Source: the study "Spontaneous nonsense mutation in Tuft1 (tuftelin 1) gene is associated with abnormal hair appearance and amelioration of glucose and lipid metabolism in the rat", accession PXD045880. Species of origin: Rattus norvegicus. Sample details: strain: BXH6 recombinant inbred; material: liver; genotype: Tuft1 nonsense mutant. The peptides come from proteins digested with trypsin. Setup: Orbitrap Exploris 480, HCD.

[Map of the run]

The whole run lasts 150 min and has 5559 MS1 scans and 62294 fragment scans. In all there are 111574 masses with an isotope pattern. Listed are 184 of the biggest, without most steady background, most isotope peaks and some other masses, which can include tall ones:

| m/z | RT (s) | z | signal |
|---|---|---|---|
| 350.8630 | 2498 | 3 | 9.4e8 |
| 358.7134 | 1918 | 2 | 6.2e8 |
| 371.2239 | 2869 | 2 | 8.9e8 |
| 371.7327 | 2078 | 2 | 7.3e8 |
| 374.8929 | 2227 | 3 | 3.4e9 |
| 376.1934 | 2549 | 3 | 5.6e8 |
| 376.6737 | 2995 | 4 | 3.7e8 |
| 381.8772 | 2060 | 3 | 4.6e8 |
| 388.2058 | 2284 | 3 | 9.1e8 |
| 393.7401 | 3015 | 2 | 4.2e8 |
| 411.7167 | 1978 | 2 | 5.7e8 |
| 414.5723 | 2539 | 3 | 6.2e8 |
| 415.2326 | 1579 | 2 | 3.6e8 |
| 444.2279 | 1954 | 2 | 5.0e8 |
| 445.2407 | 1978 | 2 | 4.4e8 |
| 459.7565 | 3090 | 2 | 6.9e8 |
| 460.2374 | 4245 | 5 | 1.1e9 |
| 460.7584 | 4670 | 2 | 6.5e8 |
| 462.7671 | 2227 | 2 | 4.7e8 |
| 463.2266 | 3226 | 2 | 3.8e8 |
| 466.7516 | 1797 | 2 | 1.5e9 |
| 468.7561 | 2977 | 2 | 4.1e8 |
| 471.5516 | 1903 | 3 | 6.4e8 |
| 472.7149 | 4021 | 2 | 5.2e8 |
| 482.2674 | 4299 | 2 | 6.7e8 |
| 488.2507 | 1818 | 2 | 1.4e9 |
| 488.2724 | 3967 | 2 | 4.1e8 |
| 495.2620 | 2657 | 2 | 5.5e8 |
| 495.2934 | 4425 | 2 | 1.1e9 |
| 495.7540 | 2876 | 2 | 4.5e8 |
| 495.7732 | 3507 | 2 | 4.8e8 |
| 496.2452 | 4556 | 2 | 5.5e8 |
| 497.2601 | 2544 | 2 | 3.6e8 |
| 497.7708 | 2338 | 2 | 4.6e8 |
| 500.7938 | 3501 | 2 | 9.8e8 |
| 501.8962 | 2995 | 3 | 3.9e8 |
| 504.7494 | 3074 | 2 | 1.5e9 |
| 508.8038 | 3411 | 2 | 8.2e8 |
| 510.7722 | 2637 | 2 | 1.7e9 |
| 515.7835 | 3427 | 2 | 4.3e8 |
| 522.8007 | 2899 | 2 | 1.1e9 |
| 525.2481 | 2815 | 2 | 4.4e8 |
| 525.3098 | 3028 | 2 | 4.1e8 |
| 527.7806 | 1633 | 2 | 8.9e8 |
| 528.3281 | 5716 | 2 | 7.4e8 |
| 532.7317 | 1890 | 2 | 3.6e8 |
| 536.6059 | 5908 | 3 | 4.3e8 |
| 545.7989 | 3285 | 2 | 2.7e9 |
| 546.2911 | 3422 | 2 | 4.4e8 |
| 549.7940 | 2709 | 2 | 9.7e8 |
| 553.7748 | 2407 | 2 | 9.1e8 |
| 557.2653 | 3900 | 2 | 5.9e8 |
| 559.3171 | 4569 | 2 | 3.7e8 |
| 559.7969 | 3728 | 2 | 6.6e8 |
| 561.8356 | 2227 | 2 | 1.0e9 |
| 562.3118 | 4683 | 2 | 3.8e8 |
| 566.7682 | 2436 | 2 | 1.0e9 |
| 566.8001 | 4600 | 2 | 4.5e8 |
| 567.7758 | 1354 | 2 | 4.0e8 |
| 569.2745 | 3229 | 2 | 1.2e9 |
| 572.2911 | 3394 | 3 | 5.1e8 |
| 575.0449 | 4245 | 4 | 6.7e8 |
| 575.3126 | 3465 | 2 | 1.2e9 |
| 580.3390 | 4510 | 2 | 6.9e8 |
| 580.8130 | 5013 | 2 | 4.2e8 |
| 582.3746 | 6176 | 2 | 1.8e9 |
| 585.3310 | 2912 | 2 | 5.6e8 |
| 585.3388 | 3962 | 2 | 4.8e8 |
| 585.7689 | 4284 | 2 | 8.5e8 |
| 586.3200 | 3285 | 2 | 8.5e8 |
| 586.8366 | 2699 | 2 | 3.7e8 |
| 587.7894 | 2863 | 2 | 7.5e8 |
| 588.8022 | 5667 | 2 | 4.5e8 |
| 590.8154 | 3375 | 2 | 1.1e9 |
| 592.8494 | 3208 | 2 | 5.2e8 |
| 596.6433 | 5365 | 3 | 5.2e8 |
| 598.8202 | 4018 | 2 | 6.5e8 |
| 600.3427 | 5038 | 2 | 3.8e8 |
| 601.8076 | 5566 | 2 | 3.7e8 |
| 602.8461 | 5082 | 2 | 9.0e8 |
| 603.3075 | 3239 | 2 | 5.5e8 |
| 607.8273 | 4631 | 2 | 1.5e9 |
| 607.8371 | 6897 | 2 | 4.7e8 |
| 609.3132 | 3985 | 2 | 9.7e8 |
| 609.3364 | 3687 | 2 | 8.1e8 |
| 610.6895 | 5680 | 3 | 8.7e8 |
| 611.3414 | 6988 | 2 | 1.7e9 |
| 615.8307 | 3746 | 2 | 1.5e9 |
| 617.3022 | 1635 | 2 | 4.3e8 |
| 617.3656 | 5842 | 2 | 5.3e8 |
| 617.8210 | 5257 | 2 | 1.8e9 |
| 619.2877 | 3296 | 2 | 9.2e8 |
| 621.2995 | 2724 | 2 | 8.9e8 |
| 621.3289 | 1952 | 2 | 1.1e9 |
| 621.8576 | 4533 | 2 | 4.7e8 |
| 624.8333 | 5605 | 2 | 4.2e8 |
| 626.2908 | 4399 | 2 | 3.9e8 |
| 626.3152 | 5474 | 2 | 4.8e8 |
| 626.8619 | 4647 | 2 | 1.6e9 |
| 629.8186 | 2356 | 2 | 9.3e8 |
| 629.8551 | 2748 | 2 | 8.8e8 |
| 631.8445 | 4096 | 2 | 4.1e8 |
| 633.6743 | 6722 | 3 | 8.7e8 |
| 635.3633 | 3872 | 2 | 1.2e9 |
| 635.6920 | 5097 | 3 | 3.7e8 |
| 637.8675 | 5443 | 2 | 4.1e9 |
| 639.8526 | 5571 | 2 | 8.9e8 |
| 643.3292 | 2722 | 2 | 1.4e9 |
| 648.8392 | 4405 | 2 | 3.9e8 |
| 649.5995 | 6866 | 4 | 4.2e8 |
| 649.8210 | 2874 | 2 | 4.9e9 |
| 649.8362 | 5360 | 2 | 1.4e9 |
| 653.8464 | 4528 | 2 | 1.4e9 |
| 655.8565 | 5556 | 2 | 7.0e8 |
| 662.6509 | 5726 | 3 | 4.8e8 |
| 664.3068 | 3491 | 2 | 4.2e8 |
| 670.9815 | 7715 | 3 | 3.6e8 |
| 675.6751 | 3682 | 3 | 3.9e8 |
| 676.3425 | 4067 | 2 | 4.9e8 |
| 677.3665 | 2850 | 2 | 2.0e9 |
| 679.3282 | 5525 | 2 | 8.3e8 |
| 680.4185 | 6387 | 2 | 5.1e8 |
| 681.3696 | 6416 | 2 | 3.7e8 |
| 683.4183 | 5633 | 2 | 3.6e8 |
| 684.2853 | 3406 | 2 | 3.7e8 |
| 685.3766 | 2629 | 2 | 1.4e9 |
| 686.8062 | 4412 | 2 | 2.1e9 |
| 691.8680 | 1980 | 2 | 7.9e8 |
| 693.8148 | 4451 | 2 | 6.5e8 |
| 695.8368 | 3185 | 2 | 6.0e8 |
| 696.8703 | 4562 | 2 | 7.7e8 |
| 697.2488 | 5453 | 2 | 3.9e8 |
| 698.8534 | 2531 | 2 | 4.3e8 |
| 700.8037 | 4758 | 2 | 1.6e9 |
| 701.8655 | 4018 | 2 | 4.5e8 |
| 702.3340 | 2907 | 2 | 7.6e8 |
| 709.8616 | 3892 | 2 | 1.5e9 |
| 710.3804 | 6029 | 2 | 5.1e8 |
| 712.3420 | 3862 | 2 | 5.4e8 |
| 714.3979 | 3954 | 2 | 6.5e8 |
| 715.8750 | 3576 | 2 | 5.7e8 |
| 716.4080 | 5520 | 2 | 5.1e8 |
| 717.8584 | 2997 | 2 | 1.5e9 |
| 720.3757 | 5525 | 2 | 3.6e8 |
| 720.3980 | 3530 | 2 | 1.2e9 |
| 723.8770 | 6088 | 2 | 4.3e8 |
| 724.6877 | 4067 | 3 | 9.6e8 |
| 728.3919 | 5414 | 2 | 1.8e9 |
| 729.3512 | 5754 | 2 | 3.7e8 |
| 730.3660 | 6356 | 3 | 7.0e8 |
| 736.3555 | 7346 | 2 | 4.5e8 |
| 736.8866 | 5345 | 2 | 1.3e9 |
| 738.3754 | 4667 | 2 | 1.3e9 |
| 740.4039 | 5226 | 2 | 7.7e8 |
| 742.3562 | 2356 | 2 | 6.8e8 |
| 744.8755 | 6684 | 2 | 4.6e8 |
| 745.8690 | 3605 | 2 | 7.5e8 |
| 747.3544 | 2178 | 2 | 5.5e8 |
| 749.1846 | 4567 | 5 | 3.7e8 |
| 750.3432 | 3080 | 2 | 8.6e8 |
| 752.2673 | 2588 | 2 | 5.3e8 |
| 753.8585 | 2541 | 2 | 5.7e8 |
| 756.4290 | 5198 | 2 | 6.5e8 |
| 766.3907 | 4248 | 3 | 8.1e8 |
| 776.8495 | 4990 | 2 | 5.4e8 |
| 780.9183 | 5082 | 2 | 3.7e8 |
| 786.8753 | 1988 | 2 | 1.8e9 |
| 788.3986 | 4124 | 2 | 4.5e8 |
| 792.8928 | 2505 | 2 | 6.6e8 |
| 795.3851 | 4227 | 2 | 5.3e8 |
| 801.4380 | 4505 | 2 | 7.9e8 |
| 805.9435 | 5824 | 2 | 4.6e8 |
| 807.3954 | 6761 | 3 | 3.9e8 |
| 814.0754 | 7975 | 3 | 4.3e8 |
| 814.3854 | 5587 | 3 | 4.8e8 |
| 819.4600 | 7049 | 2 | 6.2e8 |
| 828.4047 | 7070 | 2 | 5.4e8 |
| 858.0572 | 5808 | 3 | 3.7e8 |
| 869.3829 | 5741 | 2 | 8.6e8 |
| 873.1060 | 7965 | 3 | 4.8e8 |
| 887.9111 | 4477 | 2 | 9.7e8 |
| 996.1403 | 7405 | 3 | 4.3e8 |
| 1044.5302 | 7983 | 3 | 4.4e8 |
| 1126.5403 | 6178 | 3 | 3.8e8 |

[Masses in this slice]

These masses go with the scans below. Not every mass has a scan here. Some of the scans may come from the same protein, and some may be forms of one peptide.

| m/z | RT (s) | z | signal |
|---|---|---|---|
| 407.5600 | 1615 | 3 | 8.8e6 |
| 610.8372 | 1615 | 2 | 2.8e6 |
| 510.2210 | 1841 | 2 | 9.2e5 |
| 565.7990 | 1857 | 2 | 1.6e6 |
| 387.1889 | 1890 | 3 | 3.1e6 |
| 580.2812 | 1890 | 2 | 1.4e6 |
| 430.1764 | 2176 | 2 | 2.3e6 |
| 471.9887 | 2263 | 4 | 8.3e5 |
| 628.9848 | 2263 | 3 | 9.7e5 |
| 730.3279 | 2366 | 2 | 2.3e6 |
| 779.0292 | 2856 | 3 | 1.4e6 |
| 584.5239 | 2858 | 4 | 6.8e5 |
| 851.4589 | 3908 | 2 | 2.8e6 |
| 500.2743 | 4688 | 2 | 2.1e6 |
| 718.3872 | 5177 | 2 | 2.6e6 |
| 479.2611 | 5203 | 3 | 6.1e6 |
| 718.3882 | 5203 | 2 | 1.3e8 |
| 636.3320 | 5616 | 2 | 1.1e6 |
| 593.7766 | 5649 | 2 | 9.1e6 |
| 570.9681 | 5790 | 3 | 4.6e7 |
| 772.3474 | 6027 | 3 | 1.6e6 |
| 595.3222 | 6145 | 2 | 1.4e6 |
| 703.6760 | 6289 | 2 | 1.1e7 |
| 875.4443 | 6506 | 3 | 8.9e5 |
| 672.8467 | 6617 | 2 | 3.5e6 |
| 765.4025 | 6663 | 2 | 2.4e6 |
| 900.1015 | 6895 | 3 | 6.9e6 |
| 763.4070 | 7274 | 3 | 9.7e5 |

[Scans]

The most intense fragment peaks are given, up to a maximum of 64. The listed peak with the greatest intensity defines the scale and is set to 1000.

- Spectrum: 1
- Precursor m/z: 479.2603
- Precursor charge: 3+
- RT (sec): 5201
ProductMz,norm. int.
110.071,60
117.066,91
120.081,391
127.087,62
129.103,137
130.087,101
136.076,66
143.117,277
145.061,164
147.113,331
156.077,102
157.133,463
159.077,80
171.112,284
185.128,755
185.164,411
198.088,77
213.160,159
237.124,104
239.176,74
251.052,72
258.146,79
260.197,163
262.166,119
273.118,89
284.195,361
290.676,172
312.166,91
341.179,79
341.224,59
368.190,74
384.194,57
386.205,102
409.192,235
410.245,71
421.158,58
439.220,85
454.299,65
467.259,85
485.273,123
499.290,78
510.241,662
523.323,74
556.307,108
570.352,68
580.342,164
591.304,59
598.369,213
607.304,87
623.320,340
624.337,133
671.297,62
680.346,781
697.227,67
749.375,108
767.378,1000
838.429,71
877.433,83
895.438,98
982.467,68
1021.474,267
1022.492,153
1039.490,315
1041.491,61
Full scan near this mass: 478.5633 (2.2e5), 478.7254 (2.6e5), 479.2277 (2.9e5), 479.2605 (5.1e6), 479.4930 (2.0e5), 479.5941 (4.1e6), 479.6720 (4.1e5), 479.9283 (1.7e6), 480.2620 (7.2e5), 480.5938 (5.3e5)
Leading candidate: IAVIGSGASGLTC[+45.9877]IK - confident, 99%
Assignments:
* 147.113 = y1
* 260.197 = y2
* 409.192 = y3
* 510.241 = y4
* 623.320 = y5
* 312.166 = y5++
* 680.346 = y6
* 767.378 = y7
* 384.194 = y7++
* 895.438 = y9
* 982.467 = y10
* 1039.490 = y11
* 185.128 = b2
* 284.195 = b3
* 454.299 = b5
* 129.103 = y1-H2O
* 130.087 = y1-NH3
* 749.375 = y7-H2O
* 877.433 = y9-H2O
* 439.220 = y9-H2O++
* 1021.474 = y11-H2O
* 523.323 = b6-H2O
* 580.342 = b7-H2O
* 157.133 = a2
* 117.066 = internal GS-CO
* 143.117 = internal AV-CO
* 145.061 = internal GS
* 159.077 = internal AS
* 171.112 = internal AV
* 185.164 = internal VI-CO
* 213.160 = internal VI
* 251.052 = internal TC[+45.9877]
* 258.146 = internal IGS
* 273.118 = internal GSGA
* 421.158 = internal GLTC[+45.9877]

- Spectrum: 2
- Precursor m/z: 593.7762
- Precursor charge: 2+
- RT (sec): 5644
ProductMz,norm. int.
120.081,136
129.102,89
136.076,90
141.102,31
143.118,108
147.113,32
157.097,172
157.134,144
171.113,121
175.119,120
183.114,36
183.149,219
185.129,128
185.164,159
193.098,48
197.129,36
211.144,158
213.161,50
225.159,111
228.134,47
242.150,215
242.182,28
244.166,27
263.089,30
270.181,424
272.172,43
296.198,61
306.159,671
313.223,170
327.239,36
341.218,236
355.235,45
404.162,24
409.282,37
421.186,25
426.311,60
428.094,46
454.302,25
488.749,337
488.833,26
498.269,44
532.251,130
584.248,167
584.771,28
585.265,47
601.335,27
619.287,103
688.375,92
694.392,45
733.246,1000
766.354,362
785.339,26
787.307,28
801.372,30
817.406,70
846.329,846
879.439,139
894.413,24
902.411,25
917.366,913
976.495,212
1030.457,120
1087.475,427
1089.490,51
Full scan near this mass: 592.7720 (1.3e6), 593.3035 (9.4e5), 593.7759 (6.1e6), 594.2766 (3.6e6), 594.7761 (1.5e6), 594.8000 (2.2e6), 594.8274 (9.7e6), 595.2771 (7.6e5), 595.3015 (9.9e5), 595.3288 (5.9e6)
Leading candidate: VGLAIC[+45.9877]YDMR - confident, 99%
Assignments:
* 175.119 = y1
* 306.159 = y2
* 421.186 = y3
* 584.248 = y4
* 733.246 = y5
* 846.329 = y6
* 917.366 = y7
* 1030.457 = y8
* 1087.475 = y9
* 157.097 = b2
* 270.181 = b3
* 341.218 = b4
* 454.302 = b5
* 766.354 = b7
* 404.162 = y3-NH3
* 129.102 = a2
* 313.223 = a4
* 584.771 = parent-H2O++
* 585.265 = parent-NH3++
* 143.118 = internal GL-CO
* 157.134 = internal LA-CO
* 171.113 = internal GL
* 185.129 = internal LA
* 242.150 = internal GLA
* 263.089 = internal IC[+45.9877]
* 355.235 = internal GLAI
* 428.094 = internal C[+45.9877]YD
* 136.076 = imm Y

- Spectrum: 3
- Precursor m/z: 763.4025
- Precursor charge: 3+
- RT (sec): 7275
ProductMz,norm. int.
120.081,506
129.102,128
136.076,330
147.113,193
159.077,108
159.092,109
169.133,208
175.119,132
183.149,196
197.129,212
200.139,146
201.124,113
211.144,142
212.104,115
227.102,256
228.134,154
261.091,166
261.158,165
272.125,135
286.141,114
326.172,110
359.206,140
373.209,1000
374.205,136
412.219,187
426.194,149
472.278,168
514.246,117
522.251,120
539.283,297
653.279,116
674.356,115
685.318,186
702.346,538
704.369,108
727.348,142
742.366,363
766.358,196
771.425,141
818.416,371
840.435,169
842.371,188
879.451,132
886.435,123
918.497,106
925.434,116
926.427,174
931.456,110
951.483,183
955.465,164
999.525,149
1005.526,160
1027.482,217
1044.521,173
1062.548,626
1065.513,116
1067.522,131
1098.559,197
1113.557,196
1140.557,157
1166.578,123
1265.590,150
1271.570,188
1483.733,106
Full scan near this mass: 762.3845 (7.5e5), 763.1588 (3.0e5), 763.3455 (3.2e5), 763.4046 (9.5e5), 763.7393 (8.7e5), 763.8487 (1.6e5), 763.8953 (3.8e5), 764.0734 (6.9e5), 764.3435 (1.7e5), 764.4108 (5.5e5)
Leading candidate: NPDVLYPSLNIGSFDLAVPEK - confident, 99%
Assignments:
* 147.113 = y1
* 373.209 = y3
* 472.278 = y4
* 771.425 = y7
* 918.497 = y8
* 1005.526 = y9
* 1062.548 = y10
* 212.104 = b2
* 539.283 = b5
* 702.346 = b6
* 886.435 = b8
* 999.525 = b9
* 1113.557 = b10
* 129.102 = y1-H2O
* 522.251 = b5-NH3
* 685.318 = b6-NH3
* 674.356 = a6
* 169.133 = internal VP-CO
* 197.129 = internal VP
* 200.139 = internal LN-CO
* 201.124 = internal SL
* 227.102 = internal PE
* 228.134 = internal LN
* 326.172 = internal VPE
* 374.205 = internal LYP
* 412.219 = internal PSLN
* 120.081 = imm F
* 136.076 = imm Y

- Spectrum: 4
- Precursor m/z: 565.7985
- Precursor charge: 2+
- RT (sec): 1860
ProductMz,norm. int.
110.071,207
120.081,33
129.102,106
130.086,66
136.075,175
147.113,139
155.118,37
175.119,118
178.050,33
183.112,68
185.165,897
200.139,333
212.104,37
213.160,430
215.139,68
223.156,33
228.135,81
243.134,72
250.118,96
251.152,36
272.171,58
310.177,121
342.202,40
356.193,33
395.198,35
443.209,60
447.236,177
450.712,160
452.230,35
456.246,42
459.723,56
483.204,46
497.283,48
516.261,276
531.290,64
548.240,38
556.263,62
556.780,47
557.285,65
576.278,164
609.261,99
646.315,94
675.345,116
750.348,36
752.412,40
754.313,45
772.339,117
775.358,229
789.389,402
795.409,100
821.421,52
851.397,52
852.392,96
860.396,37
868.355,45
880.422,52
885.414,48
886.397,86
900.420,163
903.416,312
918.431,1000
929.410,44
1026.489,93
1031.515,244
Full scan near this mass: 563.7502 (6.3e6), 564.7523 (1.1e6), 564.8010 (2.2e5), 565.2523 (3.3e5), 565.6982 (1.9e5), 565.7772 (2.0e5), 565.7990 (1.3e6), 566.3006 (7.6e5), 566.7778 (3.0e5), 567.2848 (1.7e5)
Leading candidate: VLENVEHYK - confident, 99%
Assignments:
* 147.113 = y1
* 310.177 = y2
* 447.236 = y3
* 576.278 = y4
* 675.345 = y5
* 789.389 = y6
* 395.198 = y6++
* 918.431 = y7
* 459.723 = y7++
* 1031.515 = y8
* 516.261 = y8++
* 213.160 = b2
* 342.202 = b3
* 456.246 = b4
* 821.421 = b7
* 129.102 = y1-H2O
* 130.086 = y1-NH3
* 900.420 = y7-H2O
* 450.712 = y7-H2O++
* 185.165 = a2
* 557.285 = parent-NH3++
* 215.139 = internal LE-CO
* 243.134 = internal LE
* 110.071 = imm H
* 136.075 = imm Y

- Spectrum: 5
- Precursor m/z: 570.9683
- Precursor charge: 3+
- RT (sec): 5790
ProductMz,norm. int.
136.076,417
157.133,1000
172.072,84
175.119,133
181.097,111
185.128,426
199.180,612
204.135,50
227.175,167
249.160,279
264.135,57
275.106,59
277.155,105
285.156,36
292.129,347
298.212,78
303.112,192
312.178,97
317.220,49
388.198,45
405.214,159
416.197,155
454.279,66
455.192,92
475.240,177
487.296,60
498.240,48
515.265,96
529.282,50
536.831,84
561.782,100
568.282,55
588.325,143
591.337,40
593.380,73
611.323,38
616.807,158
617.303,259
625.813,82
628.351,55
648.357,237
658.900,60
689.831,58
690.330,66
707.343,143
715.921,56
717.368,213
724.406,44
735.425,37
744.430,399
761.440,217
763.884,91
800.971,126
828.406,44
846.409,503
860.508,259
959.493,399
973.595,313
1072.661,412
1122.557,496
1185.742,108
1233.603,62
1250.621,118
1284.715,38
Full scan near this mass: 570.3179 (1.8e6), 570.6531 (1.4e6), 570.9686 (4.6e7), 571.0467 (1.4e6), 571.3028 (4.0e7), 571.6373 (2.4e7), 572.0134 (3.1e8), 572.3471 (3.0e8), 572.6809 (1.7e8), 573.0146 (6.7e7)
Leading candidate: AIIYQYIEEIYHR - confident, 99%
Assignments:
* 175.119 = y1
* 312.178 = y2
* 475.240 = y3
* 588.325 = y4
* 717.368 = y5
* 846.409 = y6
* 959.493 = y7
* 1122.557 = y8
* 561.782 = y8++
* 1250.621 = y9
* 625.813 = y9++
* 707.343 = y10++
* 763.884 = y11++
* 185.128 = b2
* 298.212 = b3
* 828.406 = y6-H2O
* 616.807 = y9-H2O++
* 617.303 = y9-NH3++
* 157.133 = a2
* 199.180 = internal II-CO
* 227.175 = internal II
* 249.160 = internal IY-CO
* 264.135 = internal YQ-CO
* 277.155 = internal IY
* 292.129 = internal YQ
* 405.214 = internal IYQ
* 455.192 = internal YQY
* 136.076 = imm Y

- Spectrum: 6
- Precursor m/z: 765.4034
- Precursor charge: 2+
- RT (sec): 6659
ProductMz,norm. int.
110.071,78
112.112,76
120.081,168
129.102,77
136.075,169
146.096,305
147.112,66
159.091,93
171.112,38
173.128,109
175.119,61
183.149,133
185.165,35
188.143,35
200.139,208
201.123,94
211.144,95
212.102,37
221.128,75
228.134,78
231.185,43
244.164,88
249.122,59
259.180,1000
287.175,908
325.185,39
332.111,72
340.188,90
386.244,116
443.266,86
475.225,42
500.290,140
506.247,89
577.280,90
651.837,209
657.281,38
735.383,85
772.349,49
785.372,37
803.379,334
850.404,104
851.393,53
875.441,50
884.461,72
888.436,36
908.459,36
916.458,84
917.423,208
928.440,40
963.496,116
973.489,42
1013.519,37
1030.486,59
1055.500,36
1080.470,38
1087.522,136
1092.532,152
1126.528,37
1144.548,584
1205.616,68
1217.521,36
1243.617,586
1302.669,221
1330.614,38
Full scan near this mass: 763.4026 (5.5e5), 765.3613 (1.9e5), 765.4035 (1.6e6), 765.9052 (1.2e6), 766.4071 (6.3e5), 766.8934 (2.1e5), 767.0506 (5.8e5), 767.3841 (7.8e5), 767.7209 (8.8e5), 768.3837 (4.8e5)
Leading candidate: NLPLELDFLNEGR - confident, 99%
Assignments:
* 175.119 = y1
* 475.225 = y4
* 735.383 = y6
* 850.404 = y7
* 963.496 = y8
* 1092.532 = y9
* 1205.616 = y10
* 1302.669 = y11
* 651.837 = y11++
* 228.134 = b2
* 325.185 = b3
* 200.139 = a2
* 120.081 = imm F

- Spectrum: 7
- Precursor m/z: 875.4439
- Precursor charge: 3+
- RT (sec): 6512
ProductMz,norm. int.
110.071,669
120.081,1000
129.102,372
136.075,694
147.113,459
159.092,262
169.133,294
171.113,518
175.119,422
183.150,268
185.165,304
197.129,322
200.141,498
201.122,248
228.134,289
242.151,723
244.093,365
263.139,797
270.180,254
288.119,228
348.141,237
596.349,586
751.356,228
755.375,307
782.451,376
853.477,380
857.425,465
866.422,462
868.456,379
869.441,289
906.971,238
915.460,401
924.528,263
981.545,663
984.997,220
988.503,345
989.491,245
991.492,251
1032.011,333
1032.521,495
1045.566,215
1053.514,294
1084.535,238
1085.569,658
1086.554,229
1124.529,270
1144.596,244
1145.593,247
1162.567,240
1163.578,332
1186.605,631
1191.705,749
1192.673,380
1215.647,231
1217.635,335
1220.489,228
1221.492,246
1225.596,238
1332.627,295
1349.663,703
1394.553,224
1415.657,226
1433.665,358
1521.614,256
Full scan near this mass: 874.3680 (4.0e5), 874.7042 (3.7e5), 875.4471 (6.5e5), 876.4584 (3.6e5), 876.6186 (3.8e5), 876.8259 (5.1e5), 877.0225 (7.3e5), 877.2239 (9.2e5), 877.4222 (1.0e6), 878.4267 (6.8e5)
Leading candidate: EIHDLFLSFDDTPLGAASLAQVHK - fairly confident, 90%
Assignments:
* 147.113 = y1
* 782.451 = y7
* 853.477 = y8
* 924.528 = y9
* 981.545 = y10
* 1191.705 = y12
* 596.349 = y12++
* 755.375 = b6
* 868.456 = b7
* 1332.627 = b11
* 1433.665 = b12
* 129.102 = y1-H2O
* 1084.535 = b9-H2O
* 1415.657 = b12-H2O
* 1162.567 = b22-NH3++
* 869.441 = parent-H2O+++
* 242.151 = internal LGA
* 110.071 = imm H
* 120.081 = imm F

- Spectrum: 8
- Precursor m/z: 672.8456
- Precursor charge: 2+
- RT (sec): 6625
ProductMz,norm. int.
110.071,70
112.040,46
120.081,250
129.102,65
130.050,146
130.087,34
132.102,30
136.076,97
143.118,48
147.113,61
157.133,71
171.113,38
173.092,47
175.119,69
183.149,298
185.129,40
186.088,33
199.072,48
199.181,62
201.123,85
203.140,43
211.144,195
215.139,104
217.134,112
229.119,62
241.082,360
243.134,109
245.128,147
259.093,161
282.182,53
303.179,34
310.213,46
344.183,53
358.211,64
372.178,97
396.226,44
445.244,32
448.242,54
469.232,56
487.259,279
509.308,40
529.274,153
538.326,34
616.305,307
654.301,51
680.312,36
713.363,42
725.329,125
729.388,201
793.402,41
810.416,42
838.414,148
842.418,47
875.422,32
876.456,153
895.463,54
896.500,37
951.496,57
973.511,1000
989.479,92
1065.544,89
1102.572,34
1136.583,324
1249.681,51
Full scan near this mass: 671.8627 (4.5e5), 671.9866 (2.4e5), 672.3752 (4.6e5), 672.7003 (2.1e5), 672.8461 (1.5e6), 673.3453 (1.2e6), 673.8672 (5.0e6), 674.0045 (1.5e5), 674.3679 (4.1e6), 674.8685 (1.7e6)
Leading candidate: [+42.0106]-SELPFLSPEGAR - confident, 99%
Assignments:
* 175.119 = y1
* 303.179 = y3
* 529.274 = y5
* 876.456 = y8
* 973.511 = y9
* 487.259 = y9++
* 130.050 = b1
* 259.093 = b2
* 372.178 = b3
* 469.232 = b4
* 616.305 = b5
* 729.388 = b6
* 241.082 = b2-H2O
* 895.463 = b8-H2O
* 344.183 = a3
* 183.149 = internal LP-CO
* 201.123 = internal LS
* 211.144 = internal LP
* 215.139 = internal EL-CO
* 217.134 = internal PF-CO
* 243.134 = internal EL
* 245.128 = internal PF
* 358.211 = internal LPF
* 445.244 = internal PFLS
* 120.081 = imm F

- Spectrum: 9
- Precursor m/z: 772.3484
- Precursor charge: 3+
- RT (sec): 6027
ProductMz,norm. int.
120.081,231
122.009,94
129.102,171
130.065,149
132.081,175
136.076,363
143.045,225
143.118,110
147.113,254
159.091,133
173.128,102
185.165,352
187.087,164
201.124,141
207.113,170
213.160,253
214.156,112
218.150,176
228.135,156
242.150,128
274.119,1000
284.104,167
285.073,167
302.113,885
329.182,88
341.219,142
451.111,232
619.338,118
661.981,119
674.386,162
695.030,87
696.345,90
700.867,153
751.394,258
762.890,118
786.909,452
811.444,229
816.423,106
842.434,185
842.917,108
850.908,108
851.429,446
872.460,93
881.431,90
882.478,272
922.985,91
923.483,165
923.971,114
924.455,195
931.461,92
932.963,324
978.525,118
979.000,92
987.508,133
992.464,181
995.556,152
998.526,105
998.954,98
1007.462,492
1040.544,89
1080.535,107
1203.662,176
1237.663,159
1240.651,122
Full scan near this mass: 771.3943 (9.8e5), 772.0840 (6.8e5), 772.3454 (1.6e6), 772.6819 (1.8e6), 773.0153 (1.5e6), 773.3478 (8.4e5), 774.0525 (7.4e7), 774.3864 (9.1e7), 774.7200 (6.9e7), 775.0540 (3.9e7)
Leading candidate: DWC[+45.9877]YEATYNQLAHSIQQAK - confident, 99%
Assignments:
* 147.113 = y1
* 218.150 = y2
* 674.386 = y6
* 811.444 = y7
* 882.478 = y8
* 995.556 = y9
* 1237.663 = y11
* 619.338 = y11++
* 700.867 = y12++
* 751.394 = y13++
* 786.909 = y14++
* 851.429 = y15++
* 932.963 = y16++
* 1007.462 = y17++
* 302.113 = b2
* 451.111 = b3
* 129.102 = y1-H2O
* 201.124 = y2-NH3
* 329.182 = y3-NH3
* 842.917 = y15-NH3++
* 924.455 = y16-NH3++
* 998.954 = y17-NH3++
* 284.104 = b2-H2O
* 274.119 = a2
* 214.156 = internal QL-CO
* 242.150 = internal QL
* 136.076 = imm Y
* 159.091 = imm W

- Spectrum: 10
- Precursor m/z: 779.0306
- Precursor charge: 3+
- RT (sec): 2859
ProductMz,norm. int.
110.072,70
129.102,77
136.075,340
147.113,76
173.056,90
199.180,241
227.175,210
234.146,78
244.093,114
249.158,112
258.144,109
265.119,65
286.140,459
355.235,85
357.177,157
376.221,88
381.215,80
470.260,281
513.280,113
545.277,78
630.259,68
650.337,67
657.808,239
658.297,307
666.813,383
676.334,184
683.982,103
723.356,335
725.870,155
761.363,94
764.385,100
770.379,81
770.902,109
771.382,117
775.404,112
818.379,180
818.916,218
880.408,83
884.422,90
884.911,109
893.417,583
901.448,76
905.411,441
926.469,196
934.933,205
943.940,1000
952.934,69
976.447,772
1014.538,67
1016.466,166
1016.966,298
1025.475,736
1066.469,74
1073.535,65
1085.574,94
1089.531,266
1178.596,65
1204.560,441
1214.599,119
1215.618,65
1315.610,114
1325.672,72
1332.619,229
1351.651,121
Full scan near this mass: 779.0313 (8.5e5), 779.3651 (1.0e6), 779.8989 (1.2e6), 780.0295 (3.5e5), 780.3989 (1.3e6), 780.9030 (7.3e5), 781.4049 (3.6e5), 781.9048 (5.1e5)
Leading candidate: GDIYTC[+45.9877]SVVHEALHNHHTQK - confident, 99%
Assignments:
* 147.113 = y1
* 376.221 = y3
* 513.280 = y4
* 650.337 = y5
* 764.385 = y6
* 901.448 = y7
* 1014.538 = y8
* 1085.574 = y9
* 1214.599 = y10
* 1351.651 = y11
* 676.334 = y11++
* 725.870 = y12++
* 775.404 = y13++
* 818.916 = y14++
* 893.417 = y15++
* 943.940 = y16++
* 1025.475 = y17++
* 683.982 = y17+++
* 173.056 = b2
* 286.140 = b3
* 129.102 = y1-H2O
* 884.422 = y7-NH3
* 884.911 = y15-NH3++
* 934.933 = y16-H2O++
* 1016.466 = y17-H2O++
* 1016.966 = y17-NH3++
* 258.144 = a3
* 265.119 = internal YT
* 110.072 = imm H
* 136.075 = imm Y
Likely co-fragmented peptide: ILQDIASGNHEFSK, 2+, precursor 779.90. Ions: b2 227.175, y2 234.146, b3 355.235, y3 381.215, b4 470.260, y6 761.363, y7 818.379, y8 905.411, y9 976.447, y10 1089.531, y11 1204.560, y12 1332.619

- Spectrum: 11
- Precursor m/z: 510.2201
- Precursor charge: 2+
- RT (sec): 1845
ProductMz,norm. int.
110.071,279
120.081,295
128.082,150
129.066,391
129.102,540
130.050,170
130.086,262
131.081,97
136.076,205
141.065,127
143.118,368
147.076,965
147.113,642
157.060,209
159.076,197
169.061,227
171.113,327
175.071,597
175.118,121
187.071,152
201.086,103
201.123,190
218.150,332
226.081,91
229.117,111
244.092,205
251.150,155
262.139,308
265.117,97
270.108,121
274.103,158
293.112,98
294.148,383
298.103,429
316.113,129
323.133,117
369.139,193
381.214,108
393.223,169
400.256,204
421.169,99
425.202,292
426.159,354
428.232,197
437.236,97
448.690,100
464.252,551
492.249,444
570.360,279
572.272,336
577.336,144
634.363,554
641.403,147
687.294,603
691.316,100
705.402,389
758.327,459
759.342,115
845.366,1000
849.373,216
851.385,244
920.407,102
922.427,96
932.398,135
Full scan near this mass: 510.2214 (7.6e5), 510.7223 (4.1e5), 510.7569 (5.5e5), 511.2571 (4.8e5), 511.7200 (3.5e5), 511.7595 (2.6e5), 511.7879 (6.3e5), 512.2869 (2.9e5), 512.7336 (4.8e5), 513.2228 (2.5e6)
Leading candidate: SSSADFYDK - confident, 99%
Assignments:
* 147.113 = y1
* 262.139 = y2
* 425.202 = y3
* 572.272 = y4
* 687.294 = y5
* 758.327 = y6
* 845.366 = y7
* 932.398 = y8
* 175.071 = b2
* 129.102 = y1-H2O
* 130.086 = y1-NH3
* 157.060 = b2-H2O
* 244.092 = b3-H2O
* 147.076 = a2
* 274.103 = internal SAD
* 421.169 = internal SADF
* 120.081 = imm F
* 136.076 = imm Y

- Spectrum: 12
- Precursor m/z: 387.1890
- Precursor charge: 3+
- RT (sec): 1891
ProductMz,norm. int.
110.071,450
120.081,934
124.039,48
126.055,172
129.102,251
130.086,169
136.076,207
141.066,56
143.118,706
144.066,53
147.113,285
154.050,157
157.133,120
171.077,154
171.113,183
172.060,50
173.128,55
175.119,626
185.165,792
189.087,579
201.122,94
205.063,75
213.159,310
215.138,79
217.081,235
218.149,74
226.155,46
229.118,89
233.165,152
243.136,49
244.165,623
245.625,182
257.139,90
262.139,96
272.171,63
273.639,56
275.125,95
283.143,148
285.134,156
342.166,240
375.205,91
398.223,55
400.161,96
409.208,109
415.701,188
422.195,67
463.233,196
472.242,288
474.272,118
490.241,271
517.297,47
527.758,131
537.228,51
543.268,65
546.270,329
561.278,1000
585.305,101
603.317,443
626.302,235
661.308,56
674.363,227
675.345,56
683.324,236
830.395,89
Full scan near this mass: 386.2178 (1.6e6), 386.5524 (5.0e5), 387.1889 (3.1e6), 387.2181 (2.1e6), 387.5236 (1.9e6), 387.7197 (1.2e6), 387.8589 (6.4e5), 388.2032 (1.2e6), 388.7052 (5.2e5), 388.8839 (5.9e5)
Leading candidate: SELFHHFDK - confident, 99%
Assignments:
* 147.113 = y1
* 262.139 = y2
* 409.208 = y3
* 546.270 = y4
* 273.639 = y4++
* 683.324 = y5
* 342.166 = y5++
* 830.395 = y6
* 415.701 = y6++
* 472.242 = y7++
* 217.081 = b2
* 129.102 = y1-H2O
* 130.086 = y1-NH3
* 463.233 = y7-H2O++
* 527.758 = y8-H2O++
* 189.087 = a2
* 400.161 = internal HFD
* 422.195 = internal FHH
* 110.071 = imm H
* 120.081 = imm F

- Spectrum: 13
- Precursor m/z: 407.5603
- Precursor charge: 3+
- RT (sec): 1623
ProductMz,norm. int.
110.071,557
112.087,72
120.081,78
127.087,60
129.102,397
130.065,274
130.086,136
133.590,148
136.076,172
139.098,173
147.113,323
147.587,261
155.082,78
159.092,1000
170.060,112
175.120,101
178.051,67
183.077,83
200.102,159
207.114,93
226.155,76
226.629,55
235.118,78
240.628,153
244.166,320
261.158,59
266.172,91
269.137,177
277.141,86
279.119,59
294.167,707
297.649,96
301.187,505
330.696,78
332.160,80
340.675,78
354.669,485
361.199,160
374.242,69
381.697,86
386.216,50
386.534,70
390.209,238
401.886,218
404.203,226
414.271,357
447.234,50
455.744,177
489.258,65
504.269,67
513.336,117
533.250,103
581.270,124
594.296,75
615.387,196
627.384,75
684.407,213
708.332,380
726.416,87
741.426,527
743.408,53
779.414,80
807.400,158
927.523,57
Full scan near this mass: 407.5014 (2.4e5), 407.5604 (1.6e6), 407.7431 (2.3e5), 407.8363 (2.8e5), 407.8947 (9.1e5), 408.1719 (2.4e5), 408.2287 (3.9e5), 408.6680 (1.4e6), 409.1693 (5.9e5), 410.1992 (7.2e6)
Leading candidate: RHWGGNVLGPK - confident, 99%
Assignments:
* 147.113 = y1
* 244.166 = y2
* 301.187 = y3
* 414.271 = y4
* 513.336 = y5
* 627.384 = y6
* 684.407 = y7
* 741.426 = y8
* 294.167 = b2
* 147.587 = b2++
* 240.628 = b3++
* 269.137 = b4++
* 594.296 = b5
* 297.649 = b5++
* 708.332 = b6
* 354.669 = b6++
* 807.400 = b7
* 404.203 = b7++
* 489.258 = b9++
* 129.102 = y1-H2O
* 130.086 = y1-NH3
* 226.155 = y2-H2O
* 455.744 = y9-NH3++
* 277.141 = b2-NH3
* 266.172 = a2
* 401.886 = parent-NH3+++
* 127.087 = internal GP-CO
* 155.082 = internal GP
* 110.071 = imm H
* 112.087 = imm R-NH3
* 159.092 = imm W

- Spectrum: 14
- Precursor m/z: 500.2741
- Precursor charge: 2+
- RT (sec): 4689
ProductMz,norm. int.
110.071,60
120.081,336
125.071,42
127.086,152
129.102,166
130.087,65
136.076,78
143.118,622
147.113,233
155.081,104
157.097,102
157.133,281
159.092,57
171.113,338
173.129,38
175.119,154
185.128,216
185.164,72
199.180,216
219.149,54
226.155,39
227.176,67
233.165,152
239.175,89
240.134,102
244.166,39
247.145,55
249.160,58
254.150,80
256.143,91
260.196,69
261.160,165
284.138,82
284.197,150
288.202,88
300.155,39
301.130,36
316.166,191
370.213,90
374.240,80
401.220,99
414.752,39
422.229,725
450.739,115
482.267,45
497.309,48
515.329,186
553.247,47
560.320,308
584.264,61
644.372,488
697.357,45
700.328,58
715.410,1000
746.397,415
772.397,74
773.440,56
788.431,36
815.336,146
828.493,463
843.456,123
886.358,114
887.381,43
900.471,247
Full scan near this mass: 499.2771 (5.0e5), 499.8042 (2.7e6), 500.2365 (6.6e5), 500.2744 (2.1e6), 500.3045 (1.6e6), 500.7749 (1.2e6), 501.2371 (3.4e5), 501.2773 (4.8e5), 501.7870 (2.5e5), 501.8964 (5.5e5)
Leading candidate: VGPWWNIK - confident, 99%
Assignments:
* 147.113 = y1
* 260.196 = y2
* 374.240 = y3
* 560.320 = y4
* 746.397 = y5
* 843.456 = y6
* 422.229 = y6++
* 900.471 = y7
* 450.739 = y7++
* 157.097 = b2
* 254.150 = b3
* 130.087 = y1-NH3
* 129.102 = a2
* 226.155 = a3
* 584.264 = internal PWWN
* 159.092 = imm W
Likely co-fragmented peptide: GLLAENLLR, 2+, precursor 499.80. Ions: b2 171.113, y1 175.119, b3 284.197, y2 288.202, y4 515.329, y5 644.372, y6 715.410, y7 828.493

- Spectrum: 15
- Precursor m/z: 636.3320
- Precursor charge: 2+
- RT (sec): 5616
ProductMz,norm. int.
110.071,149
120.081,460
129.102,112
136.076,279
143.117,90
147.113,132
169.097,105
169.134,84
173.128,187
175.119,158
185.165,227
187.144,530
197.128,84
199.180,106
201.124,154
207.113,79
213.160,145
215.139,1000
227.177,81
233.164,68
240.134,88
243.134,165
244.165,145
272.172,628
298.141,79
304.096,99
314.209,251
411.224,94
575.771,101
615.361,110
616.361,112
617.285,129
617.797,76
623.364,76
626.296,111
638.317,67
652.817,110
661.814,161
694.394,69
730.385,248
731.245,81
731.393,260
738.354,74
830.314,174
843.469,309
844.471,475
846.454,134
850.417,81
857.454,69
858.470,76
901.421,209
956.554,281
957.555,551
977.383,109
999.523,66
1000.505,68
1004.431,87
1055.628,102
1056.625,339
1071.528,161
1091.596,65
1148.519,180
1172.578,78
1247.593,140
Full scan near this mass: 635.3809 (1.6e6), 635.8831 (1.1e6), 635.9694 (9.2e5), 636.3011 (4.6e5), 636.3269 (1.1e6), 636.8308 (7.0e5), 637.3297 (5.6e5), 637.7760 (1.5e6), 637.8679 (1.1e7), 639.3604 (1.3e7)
Leading candidate: VPAELIC[+45.9877]LDPR - leaning, 75%; or other - doubtful, 25%
Assignments:
* 175.119 = y1
* 272.172 = y2
* 1172.578 = y10
* 197.128 = b2
* 169.134 = a2
Likely co-fragmented peptide: IEGDMIVC[+45.9877]AAYAHELPK, 3+, precursor 635.97. Ions: y1 147.113, b2 243.134, y2 244.165, y7 857.454, y9 999.523, y10 1148.519, y11 1247.593

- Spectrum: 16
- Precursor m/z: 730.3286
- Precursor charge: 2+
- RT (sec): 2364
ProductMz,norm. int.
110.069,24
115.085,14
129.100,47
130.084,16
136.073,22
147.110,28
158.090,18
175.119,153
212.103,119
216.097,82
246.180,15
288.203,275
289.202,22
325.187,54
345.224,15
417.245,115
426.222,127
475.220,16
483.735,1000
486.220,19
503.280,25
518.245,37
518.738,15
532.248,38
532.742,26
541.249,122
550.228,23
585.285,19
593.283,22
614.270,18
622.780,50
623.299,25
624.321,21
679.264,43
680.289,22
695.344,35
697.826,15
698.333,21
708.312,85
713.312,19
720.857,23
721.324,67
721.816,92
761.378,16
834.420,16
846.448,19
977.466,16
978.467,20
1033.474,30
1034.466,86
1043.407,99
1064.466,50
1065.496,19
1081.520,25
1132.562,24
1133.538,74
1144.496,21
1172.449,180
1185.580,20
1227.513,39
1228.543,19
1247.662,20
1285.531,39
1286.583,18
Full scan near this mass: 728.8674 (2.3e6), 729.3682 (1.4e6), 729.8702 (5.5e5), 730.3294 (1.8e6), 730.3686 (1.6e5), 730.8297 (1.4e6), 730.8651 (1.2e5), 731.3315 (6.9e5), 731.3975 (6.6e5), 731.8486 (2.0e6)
Leading candidate: TNYDDRYDEIR - confident, 99%
Assignments:
* 175.119 = y1
* 288.203 = y2
* 417.245 = y3
* 426.222 = y6++
* 483.735 = y7++
* 541.249 = y8++
* 622.780 = y9++
* 216.097 = b2
* 1043.407 = b8
* 1172.449 = b9
* 1285.531 = b10
* 158.090 = y1-NH3
* 475.220 = y7-NH3++
* 1064.466 = y8-NH3
* 532.248 = y8-H2O++
* 614.270 = y9-NH3++
* 721.324 = parent-H2O++
* 721.816 = parent-NH3++
* 550.228 = internal YDDR

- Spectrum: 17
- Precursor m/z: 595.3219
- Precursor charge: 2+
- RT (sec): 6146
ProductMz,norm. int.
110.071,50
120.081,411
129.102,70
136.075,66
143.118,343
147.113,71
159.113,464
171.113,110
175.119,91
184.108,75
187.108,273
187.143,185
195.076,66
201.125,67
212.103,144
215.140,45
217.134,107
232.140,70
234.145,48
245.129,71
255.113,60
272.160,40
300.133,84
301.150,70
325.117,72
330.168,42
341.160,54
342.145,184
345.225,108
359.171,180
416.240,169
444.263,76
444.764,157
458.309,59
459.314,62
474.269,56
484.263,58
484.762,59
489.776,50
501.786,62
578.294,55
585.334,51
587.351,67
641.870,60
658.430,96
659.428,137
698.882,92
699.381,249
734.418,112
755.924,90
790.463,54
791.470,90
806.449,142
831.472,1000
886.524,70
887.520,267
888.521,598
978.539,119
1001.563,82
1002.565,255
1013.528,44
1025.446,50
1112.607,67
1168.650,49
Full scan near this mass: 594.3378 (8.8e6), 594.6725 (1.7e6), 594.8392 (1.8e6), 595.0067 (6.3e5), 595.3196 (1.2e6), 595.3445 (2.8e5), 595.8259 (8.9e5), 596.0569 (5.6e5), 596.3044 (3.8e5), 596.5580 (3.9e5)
Leading candidate: NPFPFLEGLR - confident, 99%
Assignments:
* 175.119 = y1
* 345.225 = y3
* 474.269 = y4
* 587.351 = y5
* 734.418 = y6
* 831.472 = y7
* 416.240 = y7++
* 978.539 = y8
* 489.776 = y8++
* 212.103 = b2
* 359.171 = b3
* 195.076 = b2-NH3
* 341.160 = b3-H2O
* 342.145 = b3-NH3
* 184.108 = a2
* 120.081 = imm F

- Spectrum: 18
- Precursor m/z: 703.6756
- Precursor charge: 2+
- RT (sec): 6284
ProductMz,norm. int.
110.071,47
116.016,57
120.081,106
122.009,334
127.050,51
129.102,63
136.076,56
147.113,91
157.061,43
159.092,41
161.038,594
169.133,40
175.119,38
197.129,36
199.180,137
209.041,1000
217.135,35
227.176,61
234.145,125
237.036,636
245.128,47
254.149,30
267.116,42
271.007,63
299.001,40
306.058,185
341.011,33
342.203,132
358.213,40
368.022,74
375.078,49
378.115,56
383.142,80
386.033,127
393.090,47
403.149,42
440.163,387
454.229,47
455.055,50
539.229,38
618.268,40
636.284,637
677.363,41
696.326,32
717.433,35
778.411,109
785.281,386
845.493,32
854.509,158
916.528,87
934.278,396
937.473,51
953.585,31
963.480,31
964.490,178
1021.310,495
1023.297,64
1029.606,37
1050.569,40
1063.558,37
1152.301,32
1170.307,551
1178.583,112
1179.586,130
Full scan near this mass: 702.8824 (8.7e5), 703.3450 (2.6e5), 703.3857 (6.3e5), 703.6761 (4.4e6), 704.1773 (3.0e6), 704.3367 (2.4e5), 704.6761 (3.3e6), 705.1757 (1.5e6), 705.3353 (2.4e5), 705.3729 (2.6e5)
Leading candidate: SC[+45.9877]C[+45.9877]SC[+45.9877]C[+45.9877]PVGC[+45.9877]SK - confident, 99%
Assignments:
* 147.113 = y1
* 234.145 = y2
* 383.142 = y3
* 440.163 = y4
* 539.229 = y5
* 636.284 = y6
* 785.281 = y7
* 934.278 = y8
* 1021.310 = y9
* 1170.307 = y10
* 237.036 = b2
* 386.033 = b3
* 129.102 = y1-H2O
* 618.268 = y6-H2O
* 1152.301 = y10-H2O
* 368.022 = b3-H2O
* 455.055 = b4-H2O
* 209.041 = a2
* 169.133 = internal PV-CO
* 197.129 = internal PV
* 254.149 = internal PVG
* 271.007 = internal C[+45.9877]C[+45.9877]-CO
* 299.001 = internal C[+45.9877]C[+45.9877]
* 403.149 = internal C[+45.9877]PVG

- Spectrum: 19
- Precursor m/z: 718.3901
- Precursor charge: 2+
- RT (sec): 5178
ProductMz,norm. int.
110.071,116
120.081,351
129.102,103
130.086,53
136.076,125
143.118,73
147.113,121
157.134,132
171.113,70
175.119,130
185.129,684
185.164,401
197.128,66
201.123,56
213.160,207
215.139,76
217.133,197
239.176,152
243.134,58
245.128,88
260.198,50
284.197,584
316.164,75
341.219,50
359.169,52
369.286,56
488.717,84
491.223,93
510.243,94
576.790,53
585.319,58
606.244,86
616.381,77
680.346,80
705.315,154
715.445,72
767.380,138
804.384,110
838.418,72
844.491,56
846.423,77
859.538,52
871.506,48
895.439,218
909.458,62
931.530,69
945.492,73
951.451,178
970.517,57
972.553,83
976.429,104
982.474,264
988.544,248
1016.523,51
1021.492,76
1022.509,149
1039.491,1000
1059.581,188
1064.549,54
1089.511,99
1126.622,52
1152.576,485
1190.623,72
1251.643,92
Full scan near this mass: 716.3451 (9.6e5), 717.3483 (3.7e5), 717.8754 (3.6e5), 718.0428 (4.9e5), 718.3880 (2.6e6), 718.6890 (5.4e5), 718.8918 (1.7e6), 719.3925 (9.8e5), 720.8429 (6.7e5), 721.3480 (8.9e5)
The same neutral mass as scan 1, in a different charge state and at about the same time. Shared peaks include scan 1's y1, y2, y4, y6, y7, y9, y10 and y11.
Leading candidate: IAVIGSGASGLTC[+45.9877]IK - confident, 99%
Assignments:
* 147.113 = y1
* 260.198 = y2
* 510.243 = y4
* 680.346 = y6
* 767.380 = y7
* 838.418 = y8
* 895.439 = y9
* 982.474 = y10
* 1039.491 = y11
* 1152.576 = y12
* 576.790 = y12++
* 1251.643 = y13
* 185.129 = b2
* 284.197 = b3
* 129.102 = y1-H2O
* 130.086 = y1-NH3
* 157.134 = a2
* 143.118 = internal AV-CO
* 171.113 = internal AV
* 185.164 = internal VI-CO
* 197.128 = internal LT-H2O
* 213.160 = internal VI
* 215.139 = internal LT
* 341.219 = internal AVIG

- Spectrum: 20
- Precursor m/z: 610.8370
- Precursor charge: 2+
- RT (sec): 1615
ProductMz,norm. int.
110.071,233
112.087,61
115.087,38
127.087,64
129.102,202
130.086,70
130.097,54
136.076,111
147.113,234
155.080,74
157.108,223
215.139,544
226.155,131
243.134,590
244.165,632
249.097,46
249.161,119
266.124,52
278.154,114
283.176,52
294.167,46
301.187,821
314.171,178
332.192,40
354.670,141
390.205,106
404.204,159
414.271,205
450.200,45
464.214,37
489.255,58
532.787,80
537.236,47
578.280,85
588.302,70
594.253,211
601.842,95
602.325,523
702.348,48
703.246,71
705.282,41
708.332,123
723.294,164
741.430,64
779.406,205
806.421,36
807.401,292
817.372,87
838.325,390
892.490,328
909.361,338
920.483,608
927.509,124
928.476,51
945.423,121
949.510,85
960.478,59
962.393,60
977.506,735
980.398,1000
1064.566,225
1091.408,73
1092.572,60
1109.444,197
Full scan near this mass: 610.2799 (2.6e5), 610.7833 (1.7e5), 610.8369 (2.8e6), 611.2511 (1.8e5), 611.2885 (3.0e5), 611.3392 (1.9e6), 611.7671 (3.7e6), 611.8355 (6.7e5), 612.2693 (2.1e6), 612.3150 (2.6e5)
Same neutral mass as scan 13, at another charge and at about the same time. Recurring here: that scan's b7, b7++, b9++, y1, y2, y3, y4 and y8.
Leading candidate: RHWGGNVLGPK - confident, 99%
Assignments:
* 147.113 = y1
* 244.165 = y2
* 301.187 = y3
* 414.271 = y4
* 741.430 = y8
* 927.509 = y9
* 1064.566 = y10
* 532.787 = y10++
* 294.167 = b2
* 708.332 = b6
* 354.670 = b6++
* 807.401 = b7
* 404.204 = b7++
* 920.483 = b8
* 977.506 = b9
* 489.255 = b9++
* 129.102 = y1-H2O
* 130.086 = y1-NH3
* 226.155 = y2-H2O
* 283.176 = y3-H2O
* 960.478 = b9-NH3
* 779.406 = a7
* 892.490 = a8
* 949.510 = a9
* 602.325 = parent-NH3++
* 127.087 = internal GP-CO
* 155.080 = internal GP
* 110.071 = imm H
* 112.087 = imm R-NH3

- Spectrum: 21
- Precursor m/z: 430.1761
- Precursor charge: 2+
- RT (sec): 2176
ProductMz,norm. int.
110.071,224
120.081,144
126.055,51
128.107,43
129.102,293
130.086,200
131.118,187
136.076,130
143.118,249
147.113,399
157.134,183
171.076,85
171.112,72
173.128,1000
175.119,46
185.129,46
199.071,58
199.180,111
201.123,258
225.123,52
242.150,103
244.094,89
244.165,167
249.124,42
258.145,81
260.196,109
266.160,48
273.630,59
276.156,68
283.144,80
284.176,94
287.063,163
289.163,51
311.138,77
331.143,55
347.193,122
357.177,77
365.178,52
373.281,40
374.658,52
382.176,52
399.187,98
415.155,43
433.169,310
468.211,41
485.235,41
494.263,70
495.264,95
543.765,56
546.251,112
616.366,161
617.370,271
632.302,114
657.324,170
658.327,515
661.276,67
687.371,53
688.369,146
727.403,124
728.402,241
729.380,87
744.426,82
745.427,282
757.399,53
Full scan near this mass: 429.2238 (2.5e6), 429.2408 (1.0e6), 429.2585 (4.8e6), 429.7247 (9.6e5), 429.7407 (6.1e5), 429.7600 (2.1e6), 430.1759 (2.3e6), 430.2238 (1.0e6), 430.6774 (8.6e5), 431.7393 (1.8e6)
Leading candidate: [-17.0265]-QSDIC[+45.9877]HK - confident, 99%
Assignments:
* 147.113 = y1
* 284.176 = y2
* 433.169 = y3
* 546.251 = y4
* 273.630 = y4++
* 661.276 = y5
* 331.143 = y5++
* 374.658 = y6++
* 199.071 = b2
* 129.102 = y1-H2O
* 130.086 = y1-NH3
* 266.160 = y2-H2O
* 415.155 = y3-H2O
* 171.076 = a2
* 110.071 = imm H
Likely co-fragmented peptide: LQNEILK, 2+, precursor 429.26. Ions: b2 242.150, y2 260.196, y3 373.281, b4 485.235, y5 616.366, y6 744.426

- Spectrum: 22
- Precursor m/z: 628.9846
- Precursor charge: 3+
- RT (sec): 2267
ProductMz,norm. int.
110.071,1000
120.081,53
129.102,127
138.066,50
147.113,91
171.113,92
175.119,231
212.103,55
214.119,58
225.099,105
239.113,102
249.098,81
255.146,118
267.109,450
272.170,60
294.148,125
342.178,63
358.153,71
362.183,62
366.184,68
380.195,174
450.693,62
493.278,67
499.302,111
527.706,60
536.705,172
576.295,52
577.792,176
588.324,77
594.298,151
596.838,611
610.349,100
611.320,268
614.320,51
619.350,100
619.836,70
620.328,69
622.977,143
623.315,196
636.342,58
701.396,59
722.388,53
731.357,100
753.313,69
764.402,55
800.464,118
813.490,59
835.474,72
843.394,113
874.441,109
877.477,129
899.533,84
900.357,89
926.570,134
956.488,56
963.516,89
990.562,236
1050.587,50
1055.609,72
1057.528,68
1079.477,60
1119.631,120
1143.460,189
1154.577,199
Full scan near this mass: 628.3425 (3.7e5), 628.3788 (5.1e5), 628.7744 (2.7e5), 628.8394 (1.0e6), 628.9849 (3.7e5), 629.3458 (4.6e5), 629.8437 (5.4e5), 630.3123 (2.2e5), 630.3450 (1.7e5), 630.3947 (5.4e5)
Leading candidate: HSALGQHPTINDDLPNR - confident, 98%
Assignments:
* 175.119 = y1
* 499.302 = y4
* 614.320 = y5
* 843.394 = y7
* 956.488 = y8
* 1057.528 = y9
* 1154.577 = y10
* 577.792 = y10++
* 874.441 = y16++
* 225.099 = b2
* 594.298 = b6
* 731.357 = b7
* 366.184 = b7++
* 576.295 = b6-H2O
* 622.977 = parent-H2O+++
* 623.315 = parent-NH3+++
* 110.071 = imm H

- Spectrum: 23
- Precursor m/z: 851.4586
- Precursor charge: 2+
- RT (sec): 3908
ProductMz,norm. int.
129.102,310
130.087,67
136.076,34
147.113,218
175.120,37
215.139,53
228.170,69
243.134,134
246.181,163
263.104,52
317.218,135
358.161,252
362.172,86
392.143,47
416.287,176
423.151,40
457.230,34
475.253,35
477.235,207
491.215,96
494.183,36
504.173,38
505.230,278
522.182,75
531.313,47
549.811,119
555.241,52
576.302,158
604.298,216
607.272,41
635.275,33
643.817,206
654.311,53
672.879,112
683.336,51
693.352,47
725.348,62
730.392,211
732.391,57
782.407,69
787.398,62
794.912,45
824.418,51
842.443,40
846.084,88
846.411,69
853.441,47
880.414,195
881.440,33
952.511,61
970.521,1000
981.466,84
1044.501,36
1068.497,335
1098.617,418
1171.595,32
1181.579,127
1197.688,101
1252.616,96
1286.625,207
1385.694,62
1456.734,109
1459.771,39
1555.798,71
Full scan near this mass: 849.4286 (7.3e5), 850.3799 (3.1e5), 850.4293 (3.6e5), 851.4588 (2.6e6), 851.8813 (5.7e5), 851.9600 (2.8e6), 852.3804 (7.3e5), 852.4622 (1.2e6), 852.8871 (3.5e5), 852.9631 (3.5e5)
Leading candidate: LEDFVKPENVDVAVK - confident, 99%
Assignments:
* 147.113 = y1
* 246.181 = y2
* 317.218 = y3
* 416.287 = y4
* 531.313 = y5
* 970.521 = y9
* 1098.617 = y10
* 549.811 = y10++
* 1197.688 = y11
* 672.879 = y12++
* 1459.771 = y13
* 730.392 = y13++
* 794.912 = y14++
* 243.134 = b2
* 358.161 = b3
* 505.230 = b4
* 604.298 = b5
* 732.391 = b6
* 1171.595 = b10
* 1286.625 = b11
* 643.817 = b11++
* 1385.694 = b12
* 693.352 = b12++
* 1456.734 = b13
* 1555.798 = b14
* 129.102 = y1-H2O
* 130.087 = y1-NH3
* 228.170 = y2-H2O
* 952.511 = y9-H2O
* 215.139 = a2
* 477.235 = a4
* 576.302 = a5
* 842.443 = parent-H2O++
* 263.104 = internal DF
* 362.172 = internal DFV
* 392.143 = internal EDF
* 491.215 = internal EDFV
* 555.241 = internal PENVD
* 654.311 = internal PENVDV

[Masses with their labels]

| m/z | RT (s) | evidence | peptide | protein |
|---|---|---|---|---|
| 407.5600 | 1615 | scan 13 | RHWGGNVLGPK | Rpl7a |
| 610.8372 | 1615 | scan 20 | RHWGGNVLGPK | Rpl7a |
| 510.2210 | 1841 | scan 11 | SSSADFYDK | Abcg5 |
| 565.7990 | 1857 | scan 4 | VLENVEHYK | Alg2 |
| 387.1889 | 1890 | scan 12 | SELFHHFDK | Abcg5 |
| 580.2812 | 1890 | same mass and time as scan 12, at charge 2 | SELFHHFDK | Abcg5 |
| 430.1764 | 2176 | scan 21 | [-17.0265]-QSDIC[+45.9877]HK | Abcg5 |
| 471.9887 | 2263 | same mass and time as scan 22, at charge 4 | HSALGQHPTINDDLPNR | Fmo5 |
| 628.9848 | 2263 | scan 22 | HSALGQHPTINDDLPNR | Fmo5 |
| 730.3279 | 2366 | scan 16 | TNYDDRYDEIR | Rpl7a (or a close relative) |
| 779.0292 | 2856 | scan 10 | GDIYTC[+45.9877]SVVHEALHNHHTQK | Ig gamma-2C chain C region (P20762) |
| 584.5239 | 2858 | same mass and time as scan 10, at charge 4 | GDIYTC[+45.9877]SVVHEALHNHHTQK | Ig gamma-2C chain C region (P20762) |
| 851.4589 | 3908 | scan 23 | LEDFVKPENVDVAVK | Fdft1 |
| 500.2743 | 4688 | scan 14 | VGPWWNIK | Abcg5 |
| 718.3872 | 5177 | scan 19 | IAVIGSGASGLTC[+45.9877]IK | Fmo5 |
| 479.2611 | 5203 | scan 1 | IAVIGSGASGLTC[+45.9877]IK | Fmo5 |
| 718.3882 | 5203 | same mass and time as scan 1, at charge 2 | IAVIGSGASGLTC[+45.9877]IK | Fmo5 |
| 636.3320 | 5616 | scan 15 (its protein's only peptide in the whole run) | VPAELIC[+45.9877]LDPR (uncertain) | Wdr46, if the peptide is right (rests on one peptide) |
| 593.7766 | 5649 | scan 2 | VGLAIC[+45.9877]YDMR | Nit1 |
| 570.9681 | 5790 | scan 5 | AIIYQYIEEIYHR | Fdft1 |
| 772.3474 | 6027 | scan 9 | DWC[+45.9877]YEATYNQLAHSIQQAK | Timm44 |
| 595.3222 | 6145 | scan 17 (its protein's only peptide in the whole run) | NPFPFLEGLR | Sp100 (rests on one peptide) |
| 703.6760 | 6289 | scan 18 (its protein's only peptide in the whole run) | SC[+45.9877]C[+45.9877]SC[+45.9877]C[+45.9877]PVGC[+45.9877]SK | Mt1 (rests on one peptide) |
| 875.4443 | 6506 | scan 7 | EIHDLFLSFDDTPLGAASLAQVHK | Adck1 |
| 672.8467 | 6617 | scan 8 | [+42.0106]-SELPFLSPEGAR | Abcg5 |
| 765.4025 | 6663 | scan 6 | NLPLELDFLNEGR | Adck1 |
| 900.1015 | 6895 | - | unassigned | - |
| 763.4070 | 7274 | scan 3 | NPDVLYPSLNIGSFDLAVPEK | Alg2 |

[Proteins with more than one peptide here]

- Scans 1, 19 and 22: 2 peptides of Flavin-containing monooxygenase 5 (Fmo5, Q8K4C0). These scans cover residues 6-20 and 276-292 of its 533 residues.
- Scans 3 and 4: 2 peptides of Alpha-1,3/1,6-mannosyltransferase ALG2 (Alg2, A6KJG8). These scans cover residues 195-215 and 274-282 of its 415 residues.
- Scans 5 and 23: 2 peptides of Squalene synthase (Fdft1, Q02769). These scans cover residues 243-257 and 336-348 of its 416 residues.
- Scans 6 and 7: 2 peptides of AarF domain-containing protein kinase 1 (Adck1, A0A8I5Y874). These scans cover residues 141-164 and 219-231 of its 523 residues.
- Scans 8, 11, 12, 14 and 21: 5 peptides of ATP-binding cassette sub-family G member 5 (Abcg5, Q99PE7). These scans cover residues 2-13, 52-59, 159-167, 255-263 and 332-338 of its 652 residues.
- Scans 13, 16 and 20: 2 peptides of Large ribosomal subunit protein eL8 (Rpl7a, P62425). These scans cover residues 224-245 of its 266 residues. 1 of the peptides could also come from a close relative.